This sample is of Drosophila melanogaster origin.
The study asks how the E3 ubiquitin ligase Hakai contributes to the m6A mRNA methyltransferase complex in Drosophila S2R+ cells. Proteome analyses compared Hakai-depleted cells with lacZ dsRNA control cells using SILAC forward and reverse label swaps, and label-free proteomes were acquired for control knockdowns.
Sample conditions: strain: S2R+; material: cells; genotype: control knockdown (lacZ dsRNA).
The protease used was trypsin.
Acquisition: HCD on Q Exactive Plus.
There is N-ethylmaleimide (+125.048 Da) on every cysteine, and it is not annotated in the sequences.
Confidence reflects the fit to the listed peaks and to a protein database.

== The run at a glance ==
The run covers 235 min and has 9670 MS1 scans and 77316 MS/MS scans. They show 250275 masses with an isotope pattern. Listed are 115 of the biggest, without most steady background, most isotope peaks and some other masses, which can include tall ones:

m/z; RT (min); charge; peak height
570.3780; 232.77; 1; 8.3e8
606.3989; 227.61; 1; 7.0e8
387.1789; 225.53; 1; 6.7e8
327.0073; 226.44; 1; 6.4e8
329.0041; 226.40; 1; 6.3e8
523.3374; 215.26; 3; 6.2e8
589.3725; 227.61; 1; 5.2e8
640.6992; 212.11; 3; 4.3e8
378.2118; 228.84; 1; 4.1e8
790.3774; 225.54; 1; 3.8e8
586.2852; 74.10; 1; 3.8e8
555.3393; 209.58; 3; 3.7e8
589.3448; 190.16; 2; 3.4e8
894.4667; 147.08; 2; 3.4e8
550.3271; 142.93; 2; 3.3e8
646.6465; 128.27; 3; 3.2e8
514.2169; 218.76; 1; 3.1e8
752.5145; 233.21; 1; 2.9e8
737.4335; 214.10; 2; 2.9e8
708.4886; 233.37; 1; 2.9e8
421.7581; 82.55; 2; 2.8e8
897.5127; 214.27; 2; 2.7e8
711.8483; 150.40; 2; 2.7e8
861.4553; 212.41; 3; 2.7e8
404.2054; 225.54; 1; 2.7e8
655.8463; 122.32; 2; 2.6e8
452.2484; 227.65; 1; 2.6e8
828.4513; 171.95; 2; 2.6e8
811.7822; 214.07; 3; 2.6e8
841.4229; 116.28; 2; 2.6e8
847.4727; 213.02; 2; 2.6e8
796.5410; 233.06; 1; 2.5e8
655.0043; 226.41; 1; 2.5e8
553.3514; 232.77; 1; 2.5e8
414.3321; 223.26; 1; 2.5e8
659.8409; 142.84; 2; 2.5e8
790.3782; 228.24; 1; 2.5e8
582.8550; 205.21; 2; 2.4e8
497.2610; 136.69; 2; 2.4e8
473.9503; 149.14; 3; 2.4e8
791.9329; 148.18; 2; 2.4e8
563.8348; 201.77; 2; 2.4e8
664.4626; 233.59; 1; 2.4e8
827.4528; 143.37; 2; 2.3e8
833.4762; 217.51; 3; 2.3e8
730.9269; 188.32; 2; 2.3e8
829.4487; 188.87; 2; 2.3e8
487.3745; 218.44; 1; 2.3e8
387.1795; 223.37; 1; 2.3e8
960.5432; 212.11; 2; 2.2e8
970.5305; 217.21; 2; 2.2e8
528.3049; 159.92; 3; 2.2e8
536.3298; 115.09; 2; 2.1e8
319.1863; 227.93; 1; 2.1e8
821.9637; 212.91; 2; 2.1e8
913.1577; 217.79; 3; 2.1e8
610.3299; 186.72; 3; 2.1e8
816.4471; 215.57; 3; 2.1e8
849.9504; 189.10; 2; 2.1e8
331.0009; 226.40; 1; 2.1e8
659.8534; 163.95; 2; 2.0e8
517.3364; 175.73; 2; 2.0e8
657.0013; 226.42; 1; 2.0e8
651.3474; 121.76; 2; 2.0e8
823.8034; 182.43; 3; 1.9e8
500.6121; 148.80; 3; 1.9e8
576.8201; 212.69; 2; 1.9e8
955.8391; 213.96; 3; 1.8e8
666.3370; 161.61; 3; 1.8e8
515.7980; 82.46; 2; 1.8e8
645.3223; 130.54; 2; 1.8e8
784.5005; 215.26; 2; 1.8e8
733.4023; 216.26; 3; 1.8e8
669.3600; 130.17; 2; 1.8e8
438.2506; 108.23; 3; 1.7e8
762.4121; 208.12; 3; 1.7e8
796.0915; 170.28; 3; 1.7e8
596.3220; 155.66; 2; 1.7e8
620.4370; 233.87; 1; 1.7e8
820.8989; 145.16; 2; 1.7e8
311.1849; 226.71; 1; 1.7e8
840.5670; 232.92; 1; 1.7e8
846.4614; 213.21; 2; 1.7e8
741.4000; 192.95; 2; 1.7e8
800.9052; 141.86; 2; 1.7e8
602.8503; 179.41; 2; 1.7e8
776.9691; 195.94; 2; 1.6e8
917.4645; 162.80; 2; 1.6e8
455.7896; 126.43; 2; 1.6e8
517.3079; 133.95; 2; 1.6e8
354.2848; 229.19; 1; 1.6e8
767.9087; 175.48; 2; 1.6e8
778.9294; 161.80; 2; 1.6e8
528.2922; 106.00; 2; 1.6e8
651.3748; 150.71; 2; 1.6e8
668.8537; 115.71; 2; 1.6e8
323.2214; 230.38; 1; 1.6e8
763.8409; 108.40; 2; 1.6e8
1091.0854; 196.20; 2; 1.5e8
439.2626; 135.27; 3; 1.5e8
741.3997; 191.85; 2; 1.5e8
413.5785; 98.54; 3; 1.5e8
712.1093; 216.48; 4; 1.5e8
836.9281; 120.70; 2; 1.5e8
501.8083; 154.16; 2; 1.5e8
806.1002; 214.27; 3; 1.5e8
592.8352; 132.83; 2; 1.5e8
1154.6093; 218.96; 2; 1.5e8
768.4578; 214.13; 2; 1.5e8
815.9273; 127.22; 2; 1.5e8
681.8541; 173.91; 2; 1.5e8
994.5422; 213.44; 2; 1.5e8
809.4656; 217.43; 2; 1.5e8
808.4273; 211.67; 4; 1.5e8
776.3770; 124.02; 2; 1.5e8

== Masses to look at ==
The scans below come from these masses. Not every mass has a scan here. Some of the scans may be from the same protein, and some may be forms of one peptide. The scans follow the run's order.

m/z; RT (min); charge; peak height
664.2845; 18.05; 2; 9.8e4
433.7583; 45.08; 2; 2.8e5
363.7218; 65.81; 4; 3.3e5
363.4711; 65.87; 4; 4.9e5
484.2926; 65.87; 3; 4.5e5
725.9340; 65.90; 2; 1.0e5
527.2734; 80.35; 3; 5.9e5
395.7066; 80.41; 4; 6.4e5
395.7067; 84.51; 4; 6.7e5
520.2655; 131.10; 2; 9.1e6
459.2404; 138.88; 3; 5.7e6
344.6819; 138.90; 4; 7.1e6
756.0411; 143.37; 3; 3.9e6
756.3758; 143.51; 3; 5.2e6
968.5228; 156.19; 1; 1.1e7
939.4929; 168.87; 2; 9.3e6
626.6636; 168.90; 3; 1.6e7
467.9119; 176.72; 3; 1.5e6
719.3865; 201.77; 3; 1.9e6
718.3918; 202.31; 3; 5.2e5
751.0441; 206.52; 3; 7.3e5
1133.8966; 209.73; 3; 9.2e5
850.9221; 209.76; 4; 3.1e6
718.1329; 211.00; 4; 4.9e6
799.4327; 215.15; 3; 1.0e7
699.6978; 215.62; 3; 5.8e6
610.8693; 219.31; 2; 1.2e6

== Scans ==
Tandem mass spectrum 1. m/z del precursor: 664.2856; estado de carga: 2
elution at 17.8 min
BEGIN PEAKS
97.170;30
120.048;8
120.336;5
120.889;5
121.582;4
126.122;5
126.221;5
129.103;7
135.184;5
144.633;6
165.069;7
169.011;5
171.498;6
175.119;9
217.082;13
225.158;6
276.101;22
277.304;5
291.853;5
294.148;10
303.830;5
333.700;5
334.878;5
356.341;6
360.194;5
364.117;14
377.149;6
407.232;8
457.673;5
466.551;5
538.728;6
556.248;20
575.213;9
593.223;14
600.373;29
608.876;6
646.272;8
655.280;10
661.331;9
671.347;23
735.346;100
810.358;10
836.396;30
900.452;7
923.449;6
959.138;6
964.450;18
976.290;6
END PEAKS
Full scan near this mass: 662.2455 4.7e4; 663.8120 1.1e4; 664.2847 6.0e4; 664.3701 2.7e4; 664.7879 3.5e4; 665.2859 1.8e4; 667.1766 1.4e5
Proposed peptide: SEM[Oxidation]QTPSM[Oxidation]QTR 99%
From: phosphatidylinositol 3-kinase (Pi3K92E, H1ZY88)
Ions assigned:
m/z 175.119: y1
m/z 217.082: b2
m/z 276.101: int M[Oxidation]Q
m/z 364.117: b3
m/z 377.149: int M[Oxidation]QT
m/z 556.248: y9^2
m/z 575.213: b5-18
m/z 593.223: b5
m/z 655.280: precursor-18^2
m/z 671.347: y6-64
m/z 735.346: y6
m/z 836.396: y7
m/z 900.452: y8-64
m/z 964.450: y8

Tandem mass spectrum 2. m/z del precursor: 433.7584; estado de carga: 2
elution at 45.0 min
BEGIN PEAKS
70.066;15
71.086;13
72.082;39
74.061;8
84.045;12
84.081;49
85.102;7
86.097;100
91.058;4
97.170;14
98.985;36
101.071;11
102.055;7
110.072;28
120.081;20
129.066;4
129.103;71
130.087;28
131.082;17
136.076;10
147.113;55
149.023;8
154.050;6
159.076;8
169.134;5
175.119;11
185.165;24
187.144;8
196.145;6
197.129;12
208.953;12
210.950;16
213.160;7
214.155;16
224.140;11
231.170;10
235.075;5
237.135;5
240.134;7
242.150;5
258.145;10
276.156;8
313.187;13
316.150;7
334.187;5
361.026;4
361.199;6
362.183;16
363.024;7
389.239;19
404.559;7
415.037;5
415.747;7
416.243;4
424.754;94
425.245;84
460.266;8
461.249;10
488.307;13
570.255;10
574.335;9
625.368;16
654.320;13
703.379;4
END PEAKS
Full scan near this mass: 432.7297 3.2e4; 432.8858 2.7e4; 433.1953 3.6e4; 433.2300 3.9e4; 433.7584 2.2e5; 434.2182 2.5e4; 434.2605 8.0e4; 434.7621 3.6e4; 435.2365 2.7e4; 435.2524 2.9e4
Proposed peptide: QLHVLEK 99%
From: phosphatidylinositol 3-kinase (Pi3K92E, H1ZY88)
Ions assigned:
m/z 72.082: Imm-V
m/z 84.045: Imm-E-18
m/z 84.081: Imm-K-17
m/z 86.097: Imm-L/I
m/z 101.071: a1
m/z 102.055: Imm-E
m/z 110.072: Imm-H
m/z 129.103: y1-18
m/z 130.087: y1-17
m/z 147.113: y1
m/z 185.165: int VL-28
m/z 213.160: int VL
m/z 214.155: a2
m/z 224.140: b2-18
m/z 237.135: int HV
m/z 242.150: b2
m/z 258.145: y2-18
m/z 276.156: y2
m/z 313.187: y5^2
m/z 361.199: b3-18
m/z 362.183: b3-17
m/z 389.239: y3
m/z 424.754: precursor-18^2
m/z 425.245: precursor-17^2
m/z 460.266: b4-18
m/z 461.249: b4-17
m/z 488.307: y4
m/z 574.335: b5-17
m/z 625.368: y5
m/z 703.379: b6-17

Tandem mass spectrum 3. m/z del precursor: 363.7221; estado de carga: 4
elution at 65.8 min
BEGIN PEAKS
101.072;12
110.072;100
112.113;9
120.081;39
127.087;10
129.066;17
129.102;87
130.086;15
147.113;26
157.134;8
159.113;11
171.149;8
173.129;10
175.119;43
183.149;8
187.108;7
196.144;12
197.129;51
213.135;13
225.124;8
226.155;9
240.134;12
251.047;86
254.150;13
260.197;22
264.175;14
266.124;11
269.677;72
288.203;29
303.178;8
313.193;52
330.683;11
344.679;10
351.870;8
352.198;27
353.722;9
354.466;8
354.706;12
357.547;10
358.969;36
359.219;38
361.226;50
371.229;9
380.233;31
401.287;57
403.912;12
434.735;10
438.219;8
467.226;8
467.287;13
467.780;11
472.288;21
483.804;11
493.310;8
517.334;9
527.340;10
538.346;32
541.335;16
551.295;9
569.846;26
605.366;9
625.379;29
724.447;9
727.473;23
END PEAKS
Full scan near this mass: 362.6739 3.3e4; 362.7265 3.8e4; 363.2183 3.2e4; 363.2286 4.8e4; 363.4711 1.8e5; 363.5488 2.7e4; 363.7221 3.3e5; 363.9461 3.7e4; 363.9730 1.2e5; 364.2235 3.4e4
Proposed peptide: QLAGPEKPIKELK at M+1 99%
From: phosphatidylinositol 3-kinase (Pi3K92E, H1ZY88)
Ions assigned:
m/z 101.072: a1
m/z 129.102: y1-18
m/z 130.086: y1-17
m/z 147.113: y1
m/z 225.124: b2-17
m/z 260.197: y2
m/z 352.198: b4-18
m/z 358.969: precursor-18^4
m/z 359.219: precursor-18^4 13C
m/z 361.226: y9^3
m/z 371.229: y3-18
m/z 380.233: y10^3
m/z 403.912: y11^3
m/z 483.804: y8-18^2
m/z 517.334: y4
m/z 541.335: y9^2
m/z 569.846: y10^2
m/z 605.366: y11^2
m/z 727.473: y6

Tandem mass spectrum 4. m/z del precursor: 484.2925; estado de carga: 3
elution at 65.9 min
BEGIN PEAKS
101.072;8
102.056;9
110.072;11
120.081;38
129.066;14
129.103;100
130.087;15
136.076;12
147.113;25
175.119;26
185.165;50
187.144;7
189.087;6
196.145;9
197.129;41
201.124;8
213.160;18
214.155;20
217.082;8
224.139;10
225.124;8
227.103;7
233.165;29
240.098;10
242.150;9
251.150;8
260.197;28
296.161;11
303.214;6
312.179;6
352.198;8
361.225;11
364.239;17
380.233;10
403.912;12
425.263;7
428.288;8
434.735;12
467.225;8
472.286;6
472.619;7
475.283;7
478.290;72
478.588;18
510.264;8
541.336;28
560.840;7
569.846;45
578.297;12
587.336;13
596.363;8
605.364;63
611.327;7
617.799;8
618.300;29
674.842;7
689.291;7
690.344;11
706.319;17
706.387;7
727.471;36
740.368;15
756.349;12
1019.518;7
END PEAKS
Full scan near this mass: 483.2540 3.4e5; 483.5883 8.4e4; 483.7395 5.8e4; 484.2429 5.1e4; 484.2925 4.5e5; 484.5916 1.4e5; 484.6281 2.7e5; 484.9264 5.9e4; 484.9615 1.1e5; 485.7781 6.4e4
Proposed peptide: QLAGPEKPIKELK 99%
From: phosphatidylinositol 3-kinase (Pi3K92E, H1ZY88)
Ions assigned:
m/z 101.072: a1
m/z 102.056: Imm-E
m/z 129.066: int AG
m/z 129.103: y1-18
m/z 130.087: y1-17
m/z 147.113: y1
m/z 214.155: a2
m/z 224.139: b2-18
m/z 225.124: b2-17
m/z 227.103: int PE
m/z 242.150: b2
m/z 260.197: y2
m/z 296.161: b3-17
m/z 352.198: b4-18
m/z 364.239: y6^2
m/z 380.233: y10^3
m/z 403.912: y11^3
m/z 428.288: y7^2
m/z 478.290: precursor-18^3
m/z 541.336: y9^2
m/z 560.840: y10-18^2
m/z 569.846: y10^2
m/z 578.297: b6-18
m/z 587.336: b11-18^2
m/z 596.363: y11-18^2
m/z 605.364: y11^2
m/z 706.387: b7-18
m/z 727.471: y6

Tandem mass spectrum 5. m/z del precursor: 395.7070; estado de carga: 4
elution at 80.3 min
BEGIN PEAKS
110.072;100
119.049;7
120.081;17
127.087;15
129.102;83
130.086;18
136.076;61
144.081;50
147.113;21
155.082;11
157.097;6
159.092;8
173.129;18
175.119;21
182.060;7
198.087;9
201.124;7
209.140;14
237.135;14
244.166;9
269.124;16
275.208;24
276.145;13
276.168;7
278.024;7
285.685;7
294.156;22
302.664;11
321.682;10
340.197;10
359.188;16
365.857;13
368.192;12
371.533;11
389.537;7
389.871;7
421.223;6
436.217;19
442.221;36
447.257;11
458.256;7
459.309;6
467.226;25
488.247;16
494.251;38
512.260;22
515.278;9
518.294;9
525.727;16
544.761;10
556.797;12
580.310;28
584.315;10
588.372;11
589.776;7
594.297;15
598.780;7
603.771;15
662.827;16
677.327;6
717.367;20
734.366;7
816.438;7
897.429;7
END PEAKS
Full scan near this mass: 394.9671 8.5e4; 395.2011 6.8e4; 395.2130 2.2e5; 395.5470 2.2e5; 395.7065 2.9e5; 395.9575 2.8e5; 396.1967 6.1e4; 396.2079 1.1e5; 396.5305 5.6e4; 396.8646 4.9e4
Proposed peptide: VGVHVCLYHGDKK 99%
From: phosphatidylinositol 3-kinase (Pi3K92E, H1ZY88)
Ions assigned:
m/z 110.072: Imm-H
m/z 129.102: a2
m/z 130.086: y1-17
m/z 136.076: Imm-Y
m/z 147.113: y1
m/z 157.097: b2
m/z 209.140: int VH-28
m/z 237.135: int VH
m/z 275.208: y2
m/z 294.156: int GVH
m/z 442.221: y10^3
m/z 447.257: y4
m/z 494.251: y12^3
m/z 544.761: y8^2
m/z 584.315: y5
m/z 594.297: y9^2
m/z 662.827: y10^2

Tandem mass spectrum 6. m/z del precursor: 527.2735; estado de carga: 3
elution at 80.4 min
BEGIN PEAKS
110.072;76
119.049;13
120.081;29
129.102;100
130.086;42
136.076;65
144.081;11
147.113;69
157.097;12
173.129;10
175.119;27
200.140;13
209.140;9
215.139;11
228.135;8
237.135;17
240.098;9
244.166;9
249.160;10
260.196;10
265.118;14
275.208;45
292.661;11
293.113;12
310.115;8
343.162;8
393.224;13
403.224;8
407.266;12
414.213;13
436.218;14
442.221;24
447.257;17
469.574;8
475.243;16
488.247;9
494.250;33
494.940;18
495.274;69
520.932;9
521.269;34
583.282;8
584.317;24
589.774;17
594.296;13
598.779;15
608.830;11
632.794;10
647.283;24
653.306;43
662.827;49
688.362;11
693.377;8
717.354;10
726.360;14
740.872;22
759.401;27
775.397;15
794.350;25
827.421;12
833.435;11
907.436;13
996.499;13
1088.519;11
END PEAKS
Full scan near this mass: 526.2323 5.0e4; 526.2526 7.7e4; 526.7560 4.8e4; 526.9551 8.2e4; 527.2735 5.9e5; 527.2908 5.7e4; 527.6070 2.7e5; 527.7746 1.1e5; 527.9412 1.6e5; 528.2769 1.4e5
The same neutral mass as scan 5, in a different charge state and at about the same time. Recurring here: scan 5's y1, y2, y4, y5, y9^2, y10^2, y10^3 and y12^3.
Proposed peptide: VGVHVCLYHGDKK 99%
From: phosphatidylinositol 3-kinase (Pi3K92E, H1ZY88)
Ions assigned:
m/z 110.072: Imm-H
m/z 129.102: a2
m/z 130.086: y1-17
m/z 136.076: Imm-Y
m/z 147.113: y1
m/z 157.097: b2
m/z 209.140: int VH-28
m/z 237.135: int VH
m/z 275.208: y2
m/z 292.661: y5^2
m/z 310.115: int HGD
m/z 393.224: b4
m/z 414.213: int LYH
m/z 442.221: y10^3
m/z 447.257: y4
m/z 475.243: y11^3
m/z 494.250: y12^3
m/z 521.269: precursor-18^3
m/z 584.317: y5
m/z 594.296: y9^2
m/z 653.306: b11^2
m/z 662.827: y10^2
m/z 717.354: b12^2
m/z 740.872: y12^2
m/z 833.435: b7
m/z 996.499: b8
m/z 1088.519: y8

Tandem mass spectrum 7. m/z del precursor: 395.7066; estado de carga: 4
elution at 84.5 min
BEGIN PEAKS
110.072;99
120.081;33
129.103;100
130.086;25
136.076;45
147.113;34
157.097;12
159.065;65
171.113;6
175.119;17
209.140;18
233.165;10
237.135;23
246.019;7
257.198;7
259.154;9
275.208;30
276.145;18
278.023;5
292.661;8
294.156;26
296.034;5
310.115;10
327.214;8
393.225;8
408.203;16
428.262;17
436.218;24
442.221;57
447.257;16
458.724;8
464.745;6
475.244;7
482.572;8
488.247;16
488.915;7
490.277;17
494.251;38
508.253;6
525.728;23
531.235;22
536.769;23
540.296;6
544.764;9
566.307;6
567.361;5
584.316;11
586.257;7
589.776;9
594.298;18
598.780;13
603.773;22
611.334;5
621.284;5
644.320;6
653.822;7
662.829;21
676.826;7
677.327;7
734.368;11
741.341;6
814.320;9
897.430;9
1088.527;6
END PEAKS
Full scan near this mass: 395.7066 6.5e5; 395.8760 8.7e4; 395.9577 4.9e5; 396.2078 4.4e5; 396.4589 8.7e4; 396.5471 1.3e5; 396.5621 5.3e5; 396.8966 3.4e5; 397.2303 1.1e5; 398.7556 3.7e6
Same neutral mass as scan 6, in a different charge state, but 4 min later. Shared peaks include that scan's y5, y5^2, y8, y9^2, y10^2, y10^3, y11^3 and y12^3.
Proposed peptide: VGVHVCLYHGDKK 99%
From: phosphatidylinositol 3-kinase (Pi3K92E, H1ZY88)
Ions assigned:
m/z 110.072: Imm-H
m/z 129.103: a2
m/z 130.086: y1-17
m/z 136.076: Imm-Y
m/z 147.113: y1
m/z 157.097: b2
m/z 209.140: int VH-28
m/z 237.135: int VH
m/z 257.198: y2-18
m/z 275.208: y2
m/z 292.661: y5^2
m/z 294.156: int GVH
m/z 310.115: int HGD
m/z 393.225: b4
m/z 442.221: y10^3
m/z 447.257: y4
m/z 475.244: y11^3
m/z 494.251: y12^3
m/z 544.764: y8^2
m/z 566.307: y5-18
m/z 584.316: y5
m/z 594.298: y9^2
m/z 653.822: y10-18^2
m/z 662.829: y10^2
m/z 1088.527: y8

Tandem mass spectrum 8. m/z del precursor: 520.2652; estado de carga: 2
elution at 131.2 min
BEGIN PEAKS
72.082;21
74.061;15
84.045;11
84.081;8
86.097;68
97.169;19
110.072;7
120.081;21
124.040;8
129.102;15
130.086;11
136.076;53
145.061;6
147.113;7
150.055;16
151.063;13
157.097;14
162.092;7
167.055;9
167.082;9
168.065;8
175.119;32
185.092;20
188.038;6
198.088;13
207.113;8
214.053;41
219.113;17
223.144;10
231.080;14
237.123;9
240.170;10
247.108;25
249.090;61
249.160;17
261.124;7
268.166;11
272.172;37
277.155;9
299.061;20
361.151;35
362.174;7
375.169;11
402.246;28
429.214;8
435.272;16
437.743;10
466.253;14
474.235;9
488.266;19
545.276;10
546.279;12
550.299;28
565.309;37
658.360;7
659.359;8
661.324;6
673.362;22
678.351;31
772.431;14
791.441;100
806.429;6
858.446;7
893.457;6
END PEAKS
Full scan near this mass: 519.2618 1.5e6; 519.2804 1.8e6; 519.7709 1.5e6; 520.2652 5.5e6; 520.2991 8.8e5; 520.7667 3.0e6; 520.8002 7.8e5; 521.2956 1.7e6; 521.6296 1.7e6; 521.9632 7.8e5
Proposed peptide: TM[Oxidation]LQDFLR 99%
From: phosphatidylinositol 3-kinase (Pi3K92E, H1ZY88)
Ions assigned:
m/z 74.061: a1
m/z 84.045: Imm-Q-17
m/z 86.097: Imm-L/I
m/z 120.081: Imm-F
m/z 175.119: y1
m/z 185.092: b2-64
m/z 231.080: b2-18
m/z 249.090: b2
m/z 362.174: b3
m/z 435.272: y3
m/z 488.266: precursor-64^2
m/z 550.299: y4
m/z 678.351: y5
m/z 791.441: y6

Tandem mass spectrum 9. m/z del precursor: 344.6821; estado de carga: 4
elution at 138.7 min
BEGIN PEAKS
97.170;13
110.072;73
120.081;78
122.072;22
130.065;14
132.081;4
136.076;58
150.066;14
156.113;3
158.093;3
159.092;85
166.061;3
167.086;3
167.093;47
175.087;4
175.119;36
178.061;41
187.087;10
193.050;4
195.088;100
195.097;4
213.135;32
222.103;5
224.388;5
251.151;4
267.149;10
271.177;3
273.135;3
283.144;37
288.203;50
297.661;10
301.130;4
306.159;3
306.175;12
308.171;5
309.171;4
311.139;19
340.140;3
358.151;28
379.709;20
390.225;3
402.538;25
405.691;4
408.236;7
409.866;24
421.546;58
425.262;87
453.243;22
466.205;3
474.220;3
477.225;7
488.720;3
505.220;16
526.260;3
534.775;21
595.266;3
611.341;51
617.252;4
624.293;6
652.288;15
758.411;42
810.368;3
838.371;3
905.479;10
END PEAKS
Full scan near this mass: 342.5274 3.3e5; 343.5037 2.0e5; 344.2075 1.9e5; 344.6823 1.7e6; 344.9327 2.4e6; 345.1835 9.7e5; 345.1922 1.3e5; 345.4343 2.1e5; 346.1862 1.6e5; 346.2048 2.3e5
Proposed peptide: IGHYFFWHLR 99%
From: phosphatidylinositol 3-kinase (Pi3K92E, H1ZY88)
Ions assigned:
m/z 110.072: Imm-H
m/z 120.081: Imm-F
m/z 136.076: Imm-Y
m/z 158.093: y1-17
m/z 159.092: Imm-W
m/z 167.093: int GH-28
m/z 175.119: y1
m/z 195.088: int GH
m/z 213.135: y3^2
m/z 251.151: int HL
m/z 271.177: y2-17
m/z 273.135: int HY-28
m/z 283.144: int YF-28
m/z 288.203: y2
m/z 297.661: y4-17^2
m/z 301.130: int HY
m/z 306.175: y4^2
m/z 308.171: b3
m/z 311.139: int YF
m/z 358.151: int GHY
m/z 379.709: y5^2
m/z 402.538: y8^3
m/z 408.236: y3-17
m/z 421.546: y9^3
m/z 425.262: y3
m/z 453.243: y6^2
m/z 505.220: int GHYF
m/z 526.260: y7-17^2
m/z 534.775: y7^2
m/z 595.266: int HYFF
m/z 611.341: y4
m/z 758.411: y5
m/z 905.479: y6

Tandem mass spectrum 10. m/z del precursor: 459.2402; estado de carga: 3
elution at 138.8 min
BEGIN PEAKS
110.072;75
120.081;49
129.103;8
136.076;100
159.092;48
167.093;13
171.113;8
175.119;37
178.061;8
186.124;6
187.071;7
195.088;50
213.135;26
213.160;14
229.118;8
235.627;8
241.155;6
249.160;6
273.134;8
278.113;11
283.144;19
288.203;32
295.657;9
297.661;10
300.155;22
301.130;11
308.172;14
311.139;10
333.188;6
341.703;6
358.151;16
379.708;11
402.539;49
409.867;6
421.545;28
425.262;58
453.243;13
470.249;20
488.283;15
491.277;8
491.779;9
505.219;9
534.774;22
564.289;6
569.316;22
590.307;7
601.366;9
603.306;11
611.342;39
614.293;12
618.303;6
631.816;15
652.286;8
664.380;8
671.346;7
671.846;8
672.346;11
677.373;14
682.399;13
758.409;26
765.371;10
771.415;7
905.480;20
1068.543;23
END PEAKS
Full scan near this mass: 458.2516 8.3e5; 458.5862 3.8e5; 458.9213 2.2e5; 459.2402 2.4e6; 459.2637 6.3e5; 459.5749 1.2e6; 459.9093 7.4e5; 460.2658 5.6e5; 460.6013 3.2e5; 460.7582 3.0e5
The same neutral mass as scan 9, at another charge and at about the same time. Shared peaks include that scan's y4, y5, y5^2, y6, y6^2, y7^2, y8^3 and y9^3.
Proposed peptide: IGHYFFWHLR 99%
From: phosphatidylinositol 3-kinase (Pi3K92E, H1ZY88)
Ions assigned:
m/z 110.072: Imm-H
m/z 120.081: Imm-F
m/z 136.076: Imm-Y
m/z 159.092: Imm-W
m/z 167.093: int GH-28
m/z 171.113: b2
m/z 175.119: y1
m/z 195.088: int GH
m/z 213.135: y3^2
m/z 273.134: int HY-28
m/z 283.144: int YF-28
m/z 288.203: y2
m/z 297.661: y4-17^2
m/z 301.130: int HY
m/z 308.172: b3
m/z 311.139: int YF
m/z 358.151: int GHY
m/z 379.708: y5^2
m/z 402.539: y8^3
m/z 421.545: y9^3
m/z 425.262: y3
m/z 453.243: y6^2
m/z 505.219: int GHYF
m/z 534.774: y7^2
m/z 590.307: a5
m/z 603.306: y8^2
m/z 611.342: y4
m/z 618.303: b5
m/z 631.816: y9^2
m/z 758.409: y5
m/z 765.371: b6
m/z 905.480: y6
m/z 1068.543: y7
Probably mixed in: GGYIDALIVHASR/3 at m/z 457.92, with b3 278.113, y3 333.188, y4 470.249, y5 569.316, y6 682.399

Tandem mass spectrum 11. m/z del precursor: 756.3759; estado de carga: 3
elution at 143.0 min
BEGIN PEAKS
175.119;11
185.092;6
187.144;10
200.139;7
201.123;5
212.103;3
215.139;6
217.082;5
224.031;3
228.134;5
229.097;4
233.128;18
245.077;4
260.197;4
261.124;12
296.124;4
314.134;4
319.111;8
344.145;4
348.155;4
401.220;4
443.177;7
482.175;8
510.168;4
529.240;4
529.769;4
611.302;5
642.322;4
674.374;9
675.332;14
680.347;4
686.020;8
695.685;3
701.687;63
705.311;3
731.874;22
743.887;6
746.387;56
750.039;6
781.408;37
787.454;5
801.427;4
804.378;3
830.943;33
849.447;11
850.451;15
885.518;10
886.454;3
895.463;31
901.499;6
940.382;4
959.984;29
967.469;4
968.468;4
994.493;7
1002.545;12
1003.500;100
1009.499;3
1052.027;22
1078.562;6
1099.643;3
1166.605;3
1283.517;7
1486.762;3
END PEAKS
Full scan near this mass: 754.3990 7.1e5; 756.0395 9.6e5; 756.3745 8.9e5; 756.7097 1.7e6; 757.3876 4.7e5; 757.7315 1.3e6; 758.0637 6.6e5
Proposed peptide: YPSEEVVLQYAADREQVNR at M+1 99%
From: phosphatidylinositol 3-kinase (Pi3K92E, H1ZY88)
Ions assigned:
m/z 175.119: y1
m/z 185.092: int PS
m/z 200.139: int QV-28
m/z 217.082: int SE
m/z 228.134: int QV
m/z 233.128: a2
m/z 261.124: b2
m/z 296.124: int PSE-18
m/z 314.134: int PSE
m/z 348.155: b3
m/z 401.220: y6^2
m/z 443.177: int PSEE
m/z 529.240: int DREQ
m/z 529.769: y9^2
m/z 611.302: y10^2
m/z 675.332: y11^2
m/z 701.687: y18^3
m/z 705.311: b6
m/z 731.874: y12^2
m/z 750.039: precursor-18^3
m/z 781.408: y13^2
m/z 801.427: y6
m/z 804.378: b7
m/z 830.943: y14^2
m/z 886.454: y15-18^2
m/z 895.463: y15^2
m/z 959.984: y16^2
m/z 994.493: y17-18^2
m/z 1003.500: y17^2
m/z 1052.027: y18^2

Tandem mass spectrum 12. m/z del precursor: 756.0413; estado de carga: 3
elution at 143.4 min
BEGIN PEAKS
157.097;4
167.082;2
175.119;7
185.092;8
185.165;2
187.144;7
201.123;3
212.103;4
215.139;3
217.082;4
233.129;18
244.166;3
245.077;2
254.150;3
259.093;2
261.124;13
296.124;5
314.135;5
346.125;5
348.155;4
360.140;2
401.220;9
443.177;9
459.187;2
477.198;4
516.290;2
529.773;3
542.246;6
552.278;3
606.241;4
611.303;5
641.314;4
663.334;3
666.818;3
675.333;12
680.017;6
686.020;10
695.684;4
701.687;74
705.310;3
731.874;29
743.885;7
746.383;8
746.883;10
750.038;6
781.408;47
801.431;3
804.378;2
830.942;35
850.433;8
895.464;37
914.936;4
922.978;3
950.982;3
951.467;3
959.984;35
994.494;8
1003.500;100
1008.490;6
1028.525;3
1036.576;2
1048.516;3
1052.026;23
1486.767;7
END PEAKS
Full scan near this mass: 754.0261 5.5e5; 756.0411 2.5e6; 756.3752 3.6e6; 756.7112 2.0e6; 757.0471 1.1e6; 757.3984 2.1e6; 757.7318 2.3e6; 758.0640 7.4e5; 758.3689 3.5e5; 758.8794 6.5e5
Proposed peptide: YPSEEVVLQYAADREQVNR 99%
From: phosphatidylinositol 3-kinase (Pi3K92E, H1ZY88)
Ions assigned:
m/z 157.097: int PS-28
m/z 167.082: int PS-18
m/z 175.119: y1
m/z 185.092: int PS
m/z 217.082: int SE
m/z 233.129: a2
m/z 259.093: int EE
m/z 261.124: b2
m/z 296.124: int PSE-18
m/z 314.135: int PSE
m/z 346.125: int SEE
m/z 348.155: b3
m/z 401.220: y6^2
m/z 443.177: int PSEE
m/z 459.187: b4-18
m/z 477.198: b4
m/z 516.290: y4
m/z 529.773: y9^2
m/z 542.246: int PSEEV
m/z 606.241: b5
m/z 611.303: y10^2
m/z 641.314: int PSEEVV
m/z 666.818: y11-17^2
m/z 675.333: y11^2
m/z 701.687: y18^3
m/z 705.310: b6
m/z 731.874: y12^2
m/z 750.038: precursor-18^3
m/z 781.408: y13^2
m/z 801.431: y6
m/z 804.378: b7
m/z 830.942: y14^2
m/z 895.464: y15^2
m/z 950.982: y16-18^2
m/z 951.467: y16-17^2
m/z 959.984: y16^2
m/z 994.494: y17-18^2
m/z 1003.500: y17^2
m/z 1052.026: y18^2

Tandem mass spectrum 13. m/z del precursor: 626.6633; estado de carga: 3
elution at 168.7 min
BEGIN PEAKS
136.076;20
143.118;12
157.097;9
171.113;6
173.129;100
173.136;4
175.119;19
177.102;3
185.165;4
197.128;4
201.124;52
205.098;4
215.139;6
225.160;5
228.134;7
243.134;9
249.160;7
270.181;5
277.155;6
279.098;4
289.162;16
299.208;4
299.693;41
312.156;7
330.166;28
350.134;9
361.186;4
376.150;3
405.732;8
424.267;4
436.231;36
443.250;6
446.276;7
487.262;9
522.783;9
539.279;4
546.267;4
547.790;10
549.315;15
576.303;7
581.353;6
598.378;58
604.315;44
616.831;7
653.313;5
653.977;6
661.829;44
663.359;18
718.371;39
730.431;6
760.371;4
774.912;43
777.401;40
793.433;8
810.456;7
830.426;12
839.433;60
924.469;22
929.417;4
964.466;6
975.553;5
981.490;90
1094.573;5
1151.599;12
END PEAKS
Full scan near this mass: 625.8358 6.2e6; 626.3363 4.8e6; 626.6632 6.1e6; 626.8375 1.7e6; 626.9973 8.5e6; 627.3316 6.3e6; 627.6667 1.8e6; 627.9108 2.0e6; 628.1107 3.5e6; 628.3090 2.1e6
Proposed peptide: SLELLDYAYPDPAVRR 99%
From: phosphatidylinositol 3-kinase (Pi3K92E, H1ZY88)
Ions assigned:
m/z 136.076: Imm-Y
m/z 143.118: int AV-28
m/z 171.113: int AV
m/z 173.129: a2
m/z 175.119: y1
m/z 201.124: b2
m/z 215.139: int LE-28
m/z 243.134: int LE
m/z 279.098: int DY
m/z 299.693: y5^2
m/z 312.156: b3-18
m/z 330.166: b3
m/z 350.134: int DYA
m/z 376.150: int YPD
m/z 405.732: y7^2
m/z 424.267: int PAVR
m/z 443.250: b4
m/z 487.262: y8^2
m/z 522.783: y9^2
m/z 581.353: y5-17
m/z 598.378: y5
m/z 604.315: y10^2
m/z 653.313: y11-17^2
m/z 661.829: y11^2
m/z 718.371: y12^2
m/z 774.912: y13^2
m/z 793.433: y7-17
m/z 810.456: y7
m/z 830.426: y14-18^2
m/z 839.433: y14^2

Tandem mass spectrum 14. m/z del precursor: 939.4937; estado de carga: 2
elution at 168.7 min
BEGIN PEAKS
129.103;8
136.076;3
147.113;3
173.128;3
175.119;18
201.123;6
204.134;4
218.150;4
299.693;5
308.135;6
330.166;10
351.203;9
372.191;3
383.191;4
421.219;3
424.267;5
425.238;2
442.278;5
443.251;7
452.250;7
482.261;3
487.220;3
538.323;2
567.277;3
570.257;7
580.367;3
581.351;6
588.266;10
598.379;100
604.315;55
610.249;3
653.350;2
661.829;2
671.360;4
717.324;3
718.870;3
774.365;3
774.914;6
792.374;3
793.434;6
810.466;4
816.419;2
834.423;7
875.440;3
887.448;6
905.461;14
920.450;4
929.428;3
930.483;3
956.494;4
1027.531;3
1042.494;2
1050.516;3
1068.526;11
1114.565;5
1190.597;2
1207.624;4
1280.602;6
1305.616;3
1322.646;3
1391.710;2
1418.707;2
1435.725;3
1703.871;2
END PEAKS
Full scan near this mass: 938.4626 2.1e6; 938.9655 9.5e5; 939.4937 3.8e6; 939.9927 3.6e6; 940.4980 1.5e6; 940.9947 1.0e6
Same neutral mass as scan 13, at another charge and at about the same time. Recurring here: scan 13's b3, b4, y1, y5, y7, y10^2, y11^2 and y13^2.
Proposed peptide: SLELLDYAYPDPAVRR 99%
From: phosphatidylinositol 3-kinase (Pi3K92E, H1ZY88)
Ions assigned:
m/z 136.076: Imm-Y
m/z 173.128: a2
m/z 175.119: y1
m/z 201.123: b2
m/z 330.166: b3
m/z 383.191: int DPAV
m/z 424.267: int PAVR
m/z 425.238: b4-18
m/z 443.251: b4
m/z 538.323: b5-18
m/z 581.351: y5-17
m/z 598.379: y5
m/z 604.315: y10^2
m/z 653.350: b6-18
m/z 661.829: y11^2
m/z 671.360: b6
m/z 774.914: y13^2
m/z 793.434: y7-17
m/z 810.466: y7
m/z 816.419: b7-18
m/z 834.423: b7
m/z 887.448: b8-18
m/z 905.461: b8
m/z 930.483: precursor-18^2
m/z 956.494: y8-17
m/z 1027.531: y9-17
m/z 1050.516: b9-18
m/z 1068.526: b9
m/z 1190.597: y10-17
m/z 1207.624: y10
m/z 1280.602: b11
m/z 1305.616: y11-17
m/z 1322.646: y11
m/z 1418.707: y12-17
m/z 1435.725: y12
m/z 1703.871: b15

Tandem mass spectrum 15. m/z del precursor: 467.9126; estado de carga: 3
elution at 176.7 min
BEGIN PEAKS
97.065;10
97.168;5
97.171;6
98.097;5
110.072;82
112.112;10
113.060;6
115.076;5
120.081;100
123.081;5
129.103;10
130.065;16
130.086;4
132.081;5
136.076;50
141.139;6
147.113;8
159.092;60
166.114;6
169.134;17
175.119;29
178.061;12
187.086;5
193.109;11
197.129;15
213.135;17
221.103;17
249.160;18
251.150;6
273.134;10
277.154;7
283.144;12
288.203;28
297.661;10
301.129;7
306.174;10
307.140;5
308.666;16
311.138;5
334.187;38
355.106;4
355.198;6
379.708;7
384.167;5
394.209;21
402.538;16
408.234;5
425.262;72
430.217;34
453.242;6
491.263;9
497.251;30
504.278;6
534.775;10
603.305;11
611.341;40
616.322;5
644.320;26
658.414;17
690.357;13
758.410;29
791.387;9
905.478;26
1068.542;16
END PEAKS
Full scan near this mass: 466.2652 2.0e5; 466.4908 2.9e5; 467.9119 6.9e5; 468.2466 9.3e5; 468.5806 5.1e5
Compared with scan 9, the neutral mass is about 26.02 Da heavier. Recurring here: scan 9's y4, y4^2, y5, y5^2, y6, y6^2, y7^2 and y8^3. Shifted by that mass: that scan's b3 to 334.187.
Proposed peptide: [Delta:H(2)C(2)]-IGHYFFWHLR 85%; something else 15%
From: phosphatidylinositol 3-kinase (Pi3K92E, H1ZY88)
Ions assigned:
m/z 110.072: Imm-H
m/z 112.112: a1
m/z 120.081: Imm-F
m/z 136.076: Imm-Y
m/z 159.092: Imm-W
m/z 169.134: a2
m/z 175.119: y1
m/z 197.129: b2
m/z 213.135: y3^2
m/z 251.150: int HL
m/z 273.134: int HY-28
m/z 283.144: int YF-28
m/z 288.203: y2
m/z 297.661: y4-17^2
m/z 301.129: int HY
m/z 306.174: y4^2
m/z 311.138: int YF
m/z 334.187: b3
m/z 379.708: y5^2
m/z 402.538: y8^3
m/z 408.234: y3-17
m/z 425.262: y3
m/z 453.242: y6^2
m/z 497.251: b4
m/z 534.775: y7^2
m/z 603.305: y8^2
m/z 611.341: y4
m/z 616.322: a5
m/z 644.320: b5
m/z 758.410: y5
m/z 791.387: b6
m/z 905.478: y6
m/z 1068.542: y7

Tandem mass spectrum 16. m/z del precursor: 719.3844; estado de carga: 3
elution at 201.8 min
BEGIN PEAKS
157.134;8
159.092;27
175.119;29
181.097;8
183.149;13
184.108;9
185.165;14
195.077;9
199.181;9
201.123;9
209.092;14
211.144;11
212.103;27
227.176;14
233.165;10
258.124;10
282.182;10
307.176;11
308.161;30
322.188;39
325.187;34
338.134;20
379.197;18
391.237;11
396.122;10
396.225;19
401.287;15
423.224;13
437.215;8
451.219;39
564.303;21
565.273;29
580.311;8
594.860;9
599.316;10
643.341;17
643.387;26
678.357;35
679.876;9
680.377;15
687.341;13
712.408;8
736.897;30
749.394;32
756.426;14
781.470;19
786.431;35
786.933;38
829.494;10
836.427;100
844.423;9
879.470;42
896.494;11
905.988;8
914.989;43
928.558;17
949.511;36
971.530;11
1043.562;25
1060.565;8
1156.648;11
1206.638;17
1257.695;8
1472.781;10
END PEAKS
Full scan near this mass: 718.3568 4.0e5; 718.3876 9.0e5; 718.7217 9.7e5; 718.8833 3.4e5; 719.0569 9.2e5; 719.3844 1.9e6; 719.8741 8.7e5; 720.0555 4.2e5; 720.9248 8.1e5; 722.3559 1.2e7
Proposed peptide: NPLAWVNTTIFDHKDILR at M+3 90%
From: phosphatidylinositol 3-kinase (Pi3K92E, H1ZY88)
Ions assigned:
m/z 159.092: Imm-W
m/z 175.119: y1
m/z 183.149: int PL-28
m/z 184.108: a2
m/z 195.077: b2-17
m/z 199.181: int IL-28
m/z 211.144: int PL
m/z 212.103: b2
m/z 227.176: int IL
m/z 258.124: int AW
m/z 282.182: int PLA
m/z 307.176: b3-18
m/z 308.161: b3-17
m/z 325.187: b3
m/z 379.197: b4-17
m/z 391.237: y6^2
m/z 396.225: b4
m/z 401.287: y3
m/z 565.273: b5-17
m/z 679.876: y11^2
m/z 680.377: y17^3
m/z 736.897: y12^2
m/z 781.470: y6
m/z 786.431: y13^2
m/z 786.933: y13^2 13C
m/z 879.470: y14^2
m/z 896.494: y7
m/z 905.988: y15-18^2
m/z 914.989: y15^2
m/z 971.530: y16^2
m/z 1043.562: y8
m/z 1156.648: y9
m/z 1257.695: y10
m/z 1472.781: y12

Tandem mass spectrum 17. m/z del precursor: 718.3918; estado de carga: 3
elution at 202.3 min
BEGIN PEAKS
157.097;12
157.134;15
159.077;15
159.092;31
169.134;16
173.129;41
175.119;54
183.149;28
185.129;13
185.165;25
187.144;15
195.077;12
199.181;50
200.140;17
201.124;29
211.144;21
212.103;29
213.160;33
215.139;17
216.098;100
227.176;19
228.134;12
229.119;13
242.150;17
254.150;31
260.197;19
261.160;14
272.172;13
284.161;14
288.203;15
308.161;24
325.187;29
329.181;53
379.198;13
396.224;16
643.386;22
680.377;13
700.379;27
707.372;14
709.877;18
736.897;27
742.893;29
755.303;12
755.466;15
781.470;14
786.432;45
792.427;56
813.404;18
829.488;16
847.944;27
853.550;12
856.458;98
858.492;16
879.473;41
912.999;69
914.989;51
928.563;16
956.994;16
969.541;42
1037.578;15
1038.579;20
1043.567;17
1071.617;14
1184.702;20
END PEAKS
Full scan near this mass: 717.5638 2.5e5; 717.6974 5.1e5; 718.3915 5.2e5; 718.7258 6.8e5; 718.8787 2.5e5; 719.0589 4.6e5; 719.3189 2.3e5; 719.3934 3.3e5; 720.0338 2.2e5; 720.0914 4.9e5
Proposed peptide: NPLAWVNTTIFDHKDILR 99%
From: phosphatidylinositol 3-kinase (Pi3K92E, H1ZY88)
Ions assigned:
m/z 159.092: Imm-W
m/z 175.119: y1
m/z 195.077: b2-17
m/z 212.103: b2
m/z 288.203: y2
m/z 308.161: b3-17
m/z 325.187: b3
m/z 379.198: b4-17
m/z 396.224: b4
m/z 680.377: y17^3
m/z 736.897: y12^2
m/z 781.470: y6
m/z 786.432: y13^2
m/z 879.473: y14^2
m/z 914.989: y15^2
m/z 1043.567: y8

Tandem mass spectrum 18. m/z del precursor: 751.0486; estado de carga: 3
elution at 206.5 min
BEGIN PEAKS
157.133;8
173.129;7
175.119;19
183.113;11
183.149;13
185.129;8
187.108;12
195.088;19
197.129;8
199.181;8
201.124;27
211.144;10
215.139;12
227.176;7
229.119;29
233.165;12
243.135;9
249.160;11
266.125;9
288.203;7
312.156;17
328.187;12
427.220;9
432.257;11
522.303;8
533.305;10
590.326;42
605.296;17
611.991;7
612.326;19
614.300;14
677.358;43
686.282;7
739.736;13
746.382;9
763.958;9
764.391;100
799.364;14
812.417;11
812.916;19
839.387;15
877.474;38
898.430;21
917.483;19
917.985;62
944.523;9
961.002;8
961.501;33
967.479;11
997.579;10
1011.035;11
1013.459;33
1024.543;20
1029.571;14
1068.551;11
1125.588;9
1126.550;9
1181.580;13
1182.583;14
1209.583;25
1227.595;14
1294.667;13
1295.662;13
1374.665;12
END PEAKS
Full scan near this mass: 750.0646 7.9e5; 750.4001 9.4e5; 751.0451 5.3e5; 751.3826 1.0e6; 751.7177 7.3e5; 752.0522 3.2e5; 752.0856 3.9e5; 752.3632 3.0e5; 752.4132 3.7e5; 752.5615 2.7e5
Proposed peptide: KEECALVDLTFLSSGTGTVR 99%
From: phosphatidylinositol 3-kinase (Pi3K92E, H1ZY88)
Ions assigned:
m/z 157.133: int AL-28
m/z 173.129: int LS-28
m/z 175.119: y1
m/z 183.113: int LS-18
m/z 185.129: int AL
m/z 197.129: int LT-18
m/z 201.124: int LS
m/z 215.139: int LT
m/z 229.119: int DL
m/z 328.187: int LVD
m/z 432.257: y4
m/z 533.305: y5
m/z 590.326: y6
m/z 605.296: b10-18^2
m/z 614.300: b10^2
m/z 677.358: y7
m/z 686.282: b5
m/z 746.382: y8-18
m/z 764.391: y8
m/z 799.364: b6
m/z 877.474: y9
m/z 898.430: b7
m/z 1013.459: b8
m/z 1024.543: y10
m/z 1125.588: y11
m/z 1126.550: b9
m/z 1209.583: b10-18
m/z 1227.595: b10
m/z 1374.665: b11

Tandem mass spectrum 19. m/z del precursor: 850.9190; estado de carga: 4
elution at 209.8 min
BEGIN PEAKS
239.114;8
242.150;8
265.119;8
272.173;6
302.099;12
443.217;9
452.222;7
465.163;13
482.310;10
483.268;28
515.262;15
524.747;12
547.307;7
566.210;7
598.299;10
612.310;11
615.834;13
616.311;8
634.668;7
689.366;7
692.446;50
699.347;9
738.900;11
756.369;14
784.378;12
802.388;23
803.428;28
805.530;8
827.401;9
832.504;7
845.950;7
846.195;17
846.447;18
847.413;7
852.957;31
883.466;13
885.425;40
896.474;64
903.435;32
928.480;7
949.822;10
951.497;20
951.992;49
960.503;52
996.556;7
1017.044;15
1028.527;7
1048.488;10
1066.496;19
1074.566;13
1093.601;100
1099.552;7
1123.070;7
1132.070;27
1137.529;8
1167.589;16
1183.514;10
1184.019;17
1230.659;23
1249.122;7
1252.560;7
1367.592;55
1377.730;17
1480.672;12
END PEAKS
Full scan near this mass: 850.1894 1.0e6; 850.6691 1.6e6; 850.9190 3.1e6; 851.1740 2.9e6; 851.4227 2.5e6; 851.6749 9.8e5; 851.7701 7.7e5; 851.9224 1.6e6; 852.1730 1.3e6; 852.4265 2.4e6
Proposed peptide: HTLYTWTYADDIQSVEVFHPLGTIEPNPR at M+1 99%
From: phosphatidylinositol 3-kinase (Pi3K92E, H1ZY88)
Ions assigned:
m/z 239.114: b2
m/z 242.150: int IQ
m/z 265.119: int YT
m/z 272.173: y2
m/z 302.099: int ADD
m/z 443.217: b7-18^2
m/z 452.222: b7^2
m/z 465.163: int YADD
m/z 483.268: y4
m/z 515.262: b4
m/z 524.747: b8-18^2
m/z 547.307: y10^2
m/z 598.299: b5-18
m/z 612.310: y5
m/z 615.834: y11^2
m/z 616.311: b5
m/z 689.366: y12^2
m/z 738.900: y13^2
m/z 784.378: b6-18
m/z 802.388: b6
m/z 803.428: y14^2
m/z 852.957: y15^2
m/z 883.466: y8
m/z 885.425: b7-18
m/z 896.474: y16^2
m/z 903.435: b7
m/z 951.497: y17-18^2
m/z 951.992: y17-17^2
m/z 960.503: y17^2
m/z 996.556: y9
m/z 1017.044: y18^2
m/z 1048.488: b8-18
m/z 1066.496: b8
m/z 1074.566: y19^2
m/z 1093.601: y10
m/z 1123.070: y20-18^2
m/z 1132.070: y20^2
m/z 1137.529: b9
m/z 1167.589: y21^2
m/z 1230.659: y11
m/z 1249.122: y22^2
m/z 1252.560: b10
m/z 1367.592: b11
m/z 1377.730: y12
m/z 1480.672: b12

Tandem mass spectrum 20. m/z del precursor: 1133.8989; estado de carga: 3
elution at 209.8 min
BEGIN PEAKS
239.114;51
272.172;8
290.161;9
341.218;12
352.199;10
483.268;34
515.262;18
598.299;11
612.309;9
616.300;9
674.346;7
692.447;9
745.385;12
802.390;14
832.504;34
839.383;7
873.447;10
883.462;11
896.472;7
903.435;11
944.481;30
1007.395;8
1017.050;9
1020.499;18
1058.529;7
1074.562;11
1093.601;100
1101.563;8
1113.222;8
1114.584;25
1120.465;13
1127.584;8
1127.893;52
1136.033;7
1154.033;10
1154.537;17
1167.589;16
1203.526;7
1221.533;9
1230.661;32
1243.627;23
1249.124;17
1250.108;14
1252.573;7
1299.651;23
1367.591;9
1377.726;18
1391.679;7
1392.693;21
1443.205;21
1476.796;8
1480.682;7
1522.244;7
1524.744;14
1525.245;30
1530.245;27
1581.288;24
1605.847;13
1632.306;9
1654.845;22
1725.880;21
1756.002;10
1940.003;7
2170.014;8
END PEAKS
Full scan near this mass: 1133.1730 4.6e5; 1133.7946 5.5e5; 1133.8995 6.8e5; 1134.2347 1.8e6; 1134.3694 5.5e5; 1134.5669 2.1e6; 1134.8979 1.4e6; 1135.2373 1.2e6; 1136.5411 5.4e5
Proposed peptide: HTLYTWTYADDIQSVEVFHPLGTIEPNPR 90%
From: phosphatidylinositol 3-kinase (Pi3K92E, H1ZY88)
Ions assigned:
m/z 239.114: b2
m/z 272.172: y2
m/z 352.199: b3
m/z 483.268: y4
m/z 515.262: b4
m/z 598.299: b5-18
m/z 612.309: y5
m/z 802.390: b6
m/z 839.383: b14-18^2
m/z 883.462: y8
m/z 896.472: y16^2
m/z 903.435: b7
m/z 1017.050: y18^2
m/z 1074.562: y19^2
m/z 1093.601: y10
m/z 1127.893: precursor-18^3
m/z 1154.033: b19^2
m/z 1154.537: b19^2 13C
m/z 1167.589: y21^2
m/z 1230.661: y11
m/z 1249.124: y22^2
m/z 1250.108: b21-18^2
m/z 1252.573: b10
m/z 1299.651: y23^2
m/z 1367.591: b11
m/z 1377.726: y12
m/z 1392.693: y24^2
m/z 1443.205: y25^2
m/z 1476.796: y13
m/z 1480.682: b12
m/z 1524.744: y26^2
m/z 1525.245: y26^2 13C
m/z 1581.288: y27^2
m/z 1605.847: y14
m/z 2170.014: b18

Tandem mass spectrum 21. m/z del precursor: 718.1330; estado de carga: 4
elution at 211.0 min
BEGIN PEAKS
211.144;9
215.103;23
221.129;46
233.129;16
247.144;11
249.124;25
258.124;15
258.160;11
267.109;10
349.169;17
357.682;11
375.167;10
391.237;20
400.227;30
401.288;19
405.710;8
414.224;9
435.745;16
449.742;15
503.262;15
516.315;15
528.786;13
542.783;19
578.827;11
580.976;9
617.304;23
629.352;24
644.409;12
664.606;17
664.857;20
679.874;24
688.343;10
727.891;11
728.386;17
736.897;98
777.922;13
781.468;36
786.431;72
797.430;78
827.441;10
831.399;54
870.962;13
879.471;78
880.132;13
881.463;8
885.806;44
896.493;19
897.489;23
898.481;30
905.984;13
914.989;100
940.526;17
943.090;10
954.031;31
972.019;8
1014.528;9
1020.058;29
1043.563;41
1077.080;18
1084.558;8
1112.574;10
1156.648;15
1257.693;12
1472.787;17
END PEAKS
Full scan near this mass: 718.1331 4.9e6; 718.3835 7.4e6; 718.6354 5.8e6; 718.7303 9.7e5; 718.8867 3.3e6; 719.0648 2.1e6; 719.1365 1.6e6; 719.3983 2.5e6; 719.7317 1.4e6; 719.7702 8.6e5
Compared with scan 17, the neutral mass is about 716.35 Da heavier. Recurring here: that scan's y6, y8, y12^2, y13^2, y14^2 and y15^2. Shifted by that mass: that scan's b4 to 1112.574 (b10 here).
Proposed peptide: DVPYNKNPLAWVNTTIFDHKDILR 99%
From: phosphatidylinositol 3-kinase (Pi3K92E, H1ZY88)
Ions assigned:
m/z 211.144: int PL
m/z 215.103: b2
m/z 258.124: int AW
m/z 375.167: int PYN
m/z 391.237: y6^2
m/z 401.288: y3
m/z 503.262: int PYNK
m/z 516.315: y4
m/z 578.827: y9^2
m/z 617.304: int PYNKN
m/z 629.352: y10^2
m/z 644.409: y5
m/z 664.606: y22^4
m/z 664.857: y22^4 13C
m/z 679.874: y11^2
m/z 727.891: y12-18^2
m/z 728.386: y12-17^2
m/z 736.897: y12^2
m/z 777.922: y13-17^2
m/z 781.468: y6
m/z 786.431: y13^2
m/z 831.399: b7
m/z 870.962: y14-17^2
m/z 879.471: y14^2
m/z 885.806: y22^3
m/z 896.493: y7
m/z 905.984: y15-18^2
m/z 914.989: y15^2
m/z 1020.058: y17^2
m/z 1043.563: y8
m/z 1077.080: y18^2
m/z 1112.574: b10
m/z 1156.648: y9
m/z 1257.693: y10
m/z 1472.787: y12

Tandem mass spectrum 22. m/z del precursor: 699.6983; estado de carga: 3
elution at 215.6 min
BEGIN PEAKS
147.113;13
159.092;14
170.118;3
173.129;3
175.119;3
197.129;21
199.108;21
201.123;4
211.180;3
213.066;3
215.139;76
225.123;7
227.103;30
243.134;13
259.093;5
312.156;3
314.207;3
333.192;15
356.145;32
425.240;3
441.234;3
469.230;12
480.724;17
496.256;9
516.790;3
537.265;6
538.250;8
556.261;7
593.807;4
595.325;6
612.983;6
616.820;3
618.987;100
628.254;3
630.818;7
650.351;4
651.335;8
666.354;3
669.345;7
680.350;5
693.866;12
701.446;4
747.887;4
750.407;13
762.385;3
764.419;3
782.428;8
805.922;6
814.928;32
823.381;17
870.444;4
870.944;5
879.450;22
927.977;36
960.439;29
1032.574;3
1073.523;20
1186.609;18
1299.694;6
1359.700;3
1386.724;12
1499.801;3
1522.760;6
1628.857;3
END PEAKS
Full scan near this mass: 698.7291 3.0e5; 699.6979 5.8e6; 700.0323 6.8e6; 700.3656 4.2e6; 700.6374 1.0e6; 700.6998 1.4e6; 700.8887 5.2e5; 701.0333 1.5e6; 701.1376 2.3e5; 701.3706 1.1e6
Proposed peptide: ELPEELSILLHCVYWK 99%
From: phosphatidylinositol 3-kinase (Pi3K92E, H1ZY88)
Ions assigned:
m/z 147.113: y1
m/z 159.092: Imm-W
m/z 173.129: int LS-28
m/z 199.108: int PE-28
m/z 201.123: int LS
m/z 215.139: a2
m/z 225.123: b2-18
m/z 227.103: int PE
m/z 243.134: b2
m/z 259.093: int EE
m/z 314.207: int LSI
m/z 333.192: y2
m/z 356.145: int PEE
m/z 441.234: a4
m/z 469.230: b4
m/z 480.724: y6^2
m/z 496.256: y3
m/z 537.265: y7^2
m/z 556.261: int PEELS
m/z 593.807: y8^2
m/z 595.325: y4
m/z 618.987: y14^3
m/z 628.254: int HCVY
m/z 650.351: y9^2
m/z 669.345: int PEELSI
m/z 693.866: y10^2
m/z 750.407: y11^2
m/z 805.922: y12-18^2
m/z 814.928: y12^2
m/z 823.381: y5
m/z 870.444: y13-18^2
m/z 870.944: y13-17^2
m/z 879.450: y13^2
m/z 927.977: y14^2
m/z 960.439: y6
m/z 1073.523: y7
m/z 1186.609: y8
m/z 1299.694: y9
m/z 1386.724: y10
m/z 1499.801: y11
m/z 1628.857: y12

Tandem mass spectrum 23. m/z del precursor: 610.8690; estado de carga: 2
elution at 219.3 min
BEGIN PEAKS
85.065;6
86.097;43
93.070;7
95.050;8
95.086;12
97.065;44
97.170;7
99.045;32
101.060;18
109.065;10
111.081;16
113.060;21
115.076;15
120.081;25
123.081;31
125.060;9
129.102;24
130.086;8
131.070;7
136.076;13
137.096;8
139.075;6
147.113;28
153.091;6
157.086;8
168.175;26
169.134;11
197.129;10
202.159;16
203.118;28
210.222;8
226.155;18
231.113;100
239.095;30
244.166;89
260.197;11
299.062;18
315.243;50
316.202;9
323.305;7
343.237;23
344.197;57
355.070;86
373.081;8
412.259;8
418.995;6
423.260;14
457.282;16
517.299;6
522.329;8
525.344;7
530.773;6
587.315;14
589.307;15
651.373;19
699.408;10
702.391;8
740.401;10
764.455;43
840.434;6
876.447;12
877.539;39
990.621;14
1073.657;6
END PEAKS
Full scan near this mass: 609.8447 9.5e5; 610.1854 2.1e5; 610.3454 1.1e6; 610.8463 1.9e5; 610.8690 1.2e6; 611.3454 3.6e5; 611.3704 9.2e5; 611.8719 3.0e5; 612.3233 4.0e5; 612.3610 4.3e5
Proposed peptide: [Delta:H(2)C(2)]-FGLLLEVYLK 70%; something else 30%
From: phosphatidylinositol 3-kinase (Pi3K92E, H1ZY88), if the peptide is right
Ions assigned:
m/z 86.097: Imm-L/I
m/z 120.081: Imm-F
m/z 129.102: y1-18
m/z 130.086: y1-17
m/z 136.076: Imm-Y
m/z 147.113: y1
m/z 203.118: a2
m/z 231.113: b2
m/z 260.197: y2
m/z 316.202: a3
m/z 344.197: b3
m/z 423.260: y3
m/z 457.282: b4
m/z 522.329: y4
m/z 651.373: y5
m/z 699.408: b6
m/z 764.455: y6
m/z 877.539: y7
m/z 990.621: y8

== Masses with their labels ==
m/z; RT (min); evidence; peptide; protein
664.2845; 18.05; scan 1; SEM[Oxidation]QTPSM[Oxidation]QTR; Pi3K92E
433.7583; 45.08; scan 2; QLHVLEK; Pi3K92E
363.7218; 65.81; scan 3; QLAGPEKPIKELK at M+1; Pi3K92E
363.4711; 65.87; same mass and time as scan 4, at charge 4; QLAGPEKPIKELK; Pi3K92E
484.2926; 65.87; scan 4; QLAGPEKPIKELK; Pi3K92E
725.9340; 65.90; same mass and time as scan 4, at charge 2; QLAGPEKPIKELK; Pi3K92E
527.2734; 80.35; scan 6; VGVHVCLYHGDKK; Pi3K92E
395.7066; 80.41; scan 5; VGVHVCLYHGDKK; Pi3K92E
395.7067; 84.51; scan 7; VGVHVCLYHGDKK; Pi3K92E
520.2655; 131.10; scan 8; TM[Oxidation]LQDFLR; Pi3K92E
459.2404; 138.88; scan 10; IGHYFFWHLR; Pi3K92E
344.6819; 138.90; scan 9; IGHYFFWHLR; Pi3K92E
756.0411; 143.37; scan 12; YPSEEVVLQYAADREQVNR; Pi3K92E
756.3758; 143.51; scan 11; YPSEEVVLQYAADREQVNR at M+1; Pi3K92E
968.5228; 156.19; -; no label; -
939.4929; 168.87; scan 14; SLELLDYAYPDPAVRR; Pi3K92E
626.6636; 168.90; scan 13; SLELLDYAYPDPAVRR; Pi3K92E
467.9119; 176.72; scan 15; [Delta:H(2)C(2)]-IGHYFFWHLR; Pi3K92E
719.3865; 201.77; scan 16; NPLAWVNTTIFDHKDILR at M+3; Pi3K92E
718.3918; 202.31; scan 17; NPLAWVNTTIFDHKDILR; Pi3K92E
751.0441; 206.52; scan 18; KEECALVDLTFLSSGTGTVR; Pi3K92E
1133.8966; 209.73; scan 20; HTLYTWTYADDIQSVEVFHPLGTIEPNPR; Pi3K92E
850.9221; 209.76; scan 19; HTLYTWTYADDIQSVEVFHPLGTIEPNPR at M+1; Pi3K92E
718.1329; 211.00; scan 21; DVPYNKNPLAWVNTTIFDHKDILR; Pi3K92E
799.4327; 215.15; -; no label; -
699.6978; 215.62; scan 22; ELPEELSILLHCVYWK; Pi3K92E
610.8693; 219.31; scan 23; [Delta:H(2)C(2)]-FGLLLEVYLK (uncertain); Pi3K92E, if the peptide is right

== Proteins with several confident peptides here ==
- Scans 1, 2, 3, 4, 5, 6, 7, 8, 9, 10, 11, 12, 13, 14, 15, 16, 17, 18, 19, 20, 21 and 22: 13 peptides of phosphatidylinositol 3-kinase (Pi3K92E, H1ZY88). These scans cover residues 368-380, 445-468, 472-539, 543-555, 588-603, 626-641, 690-710, 732-738 and 756-763 of its 1088 residues. Scan 23 may belong here too.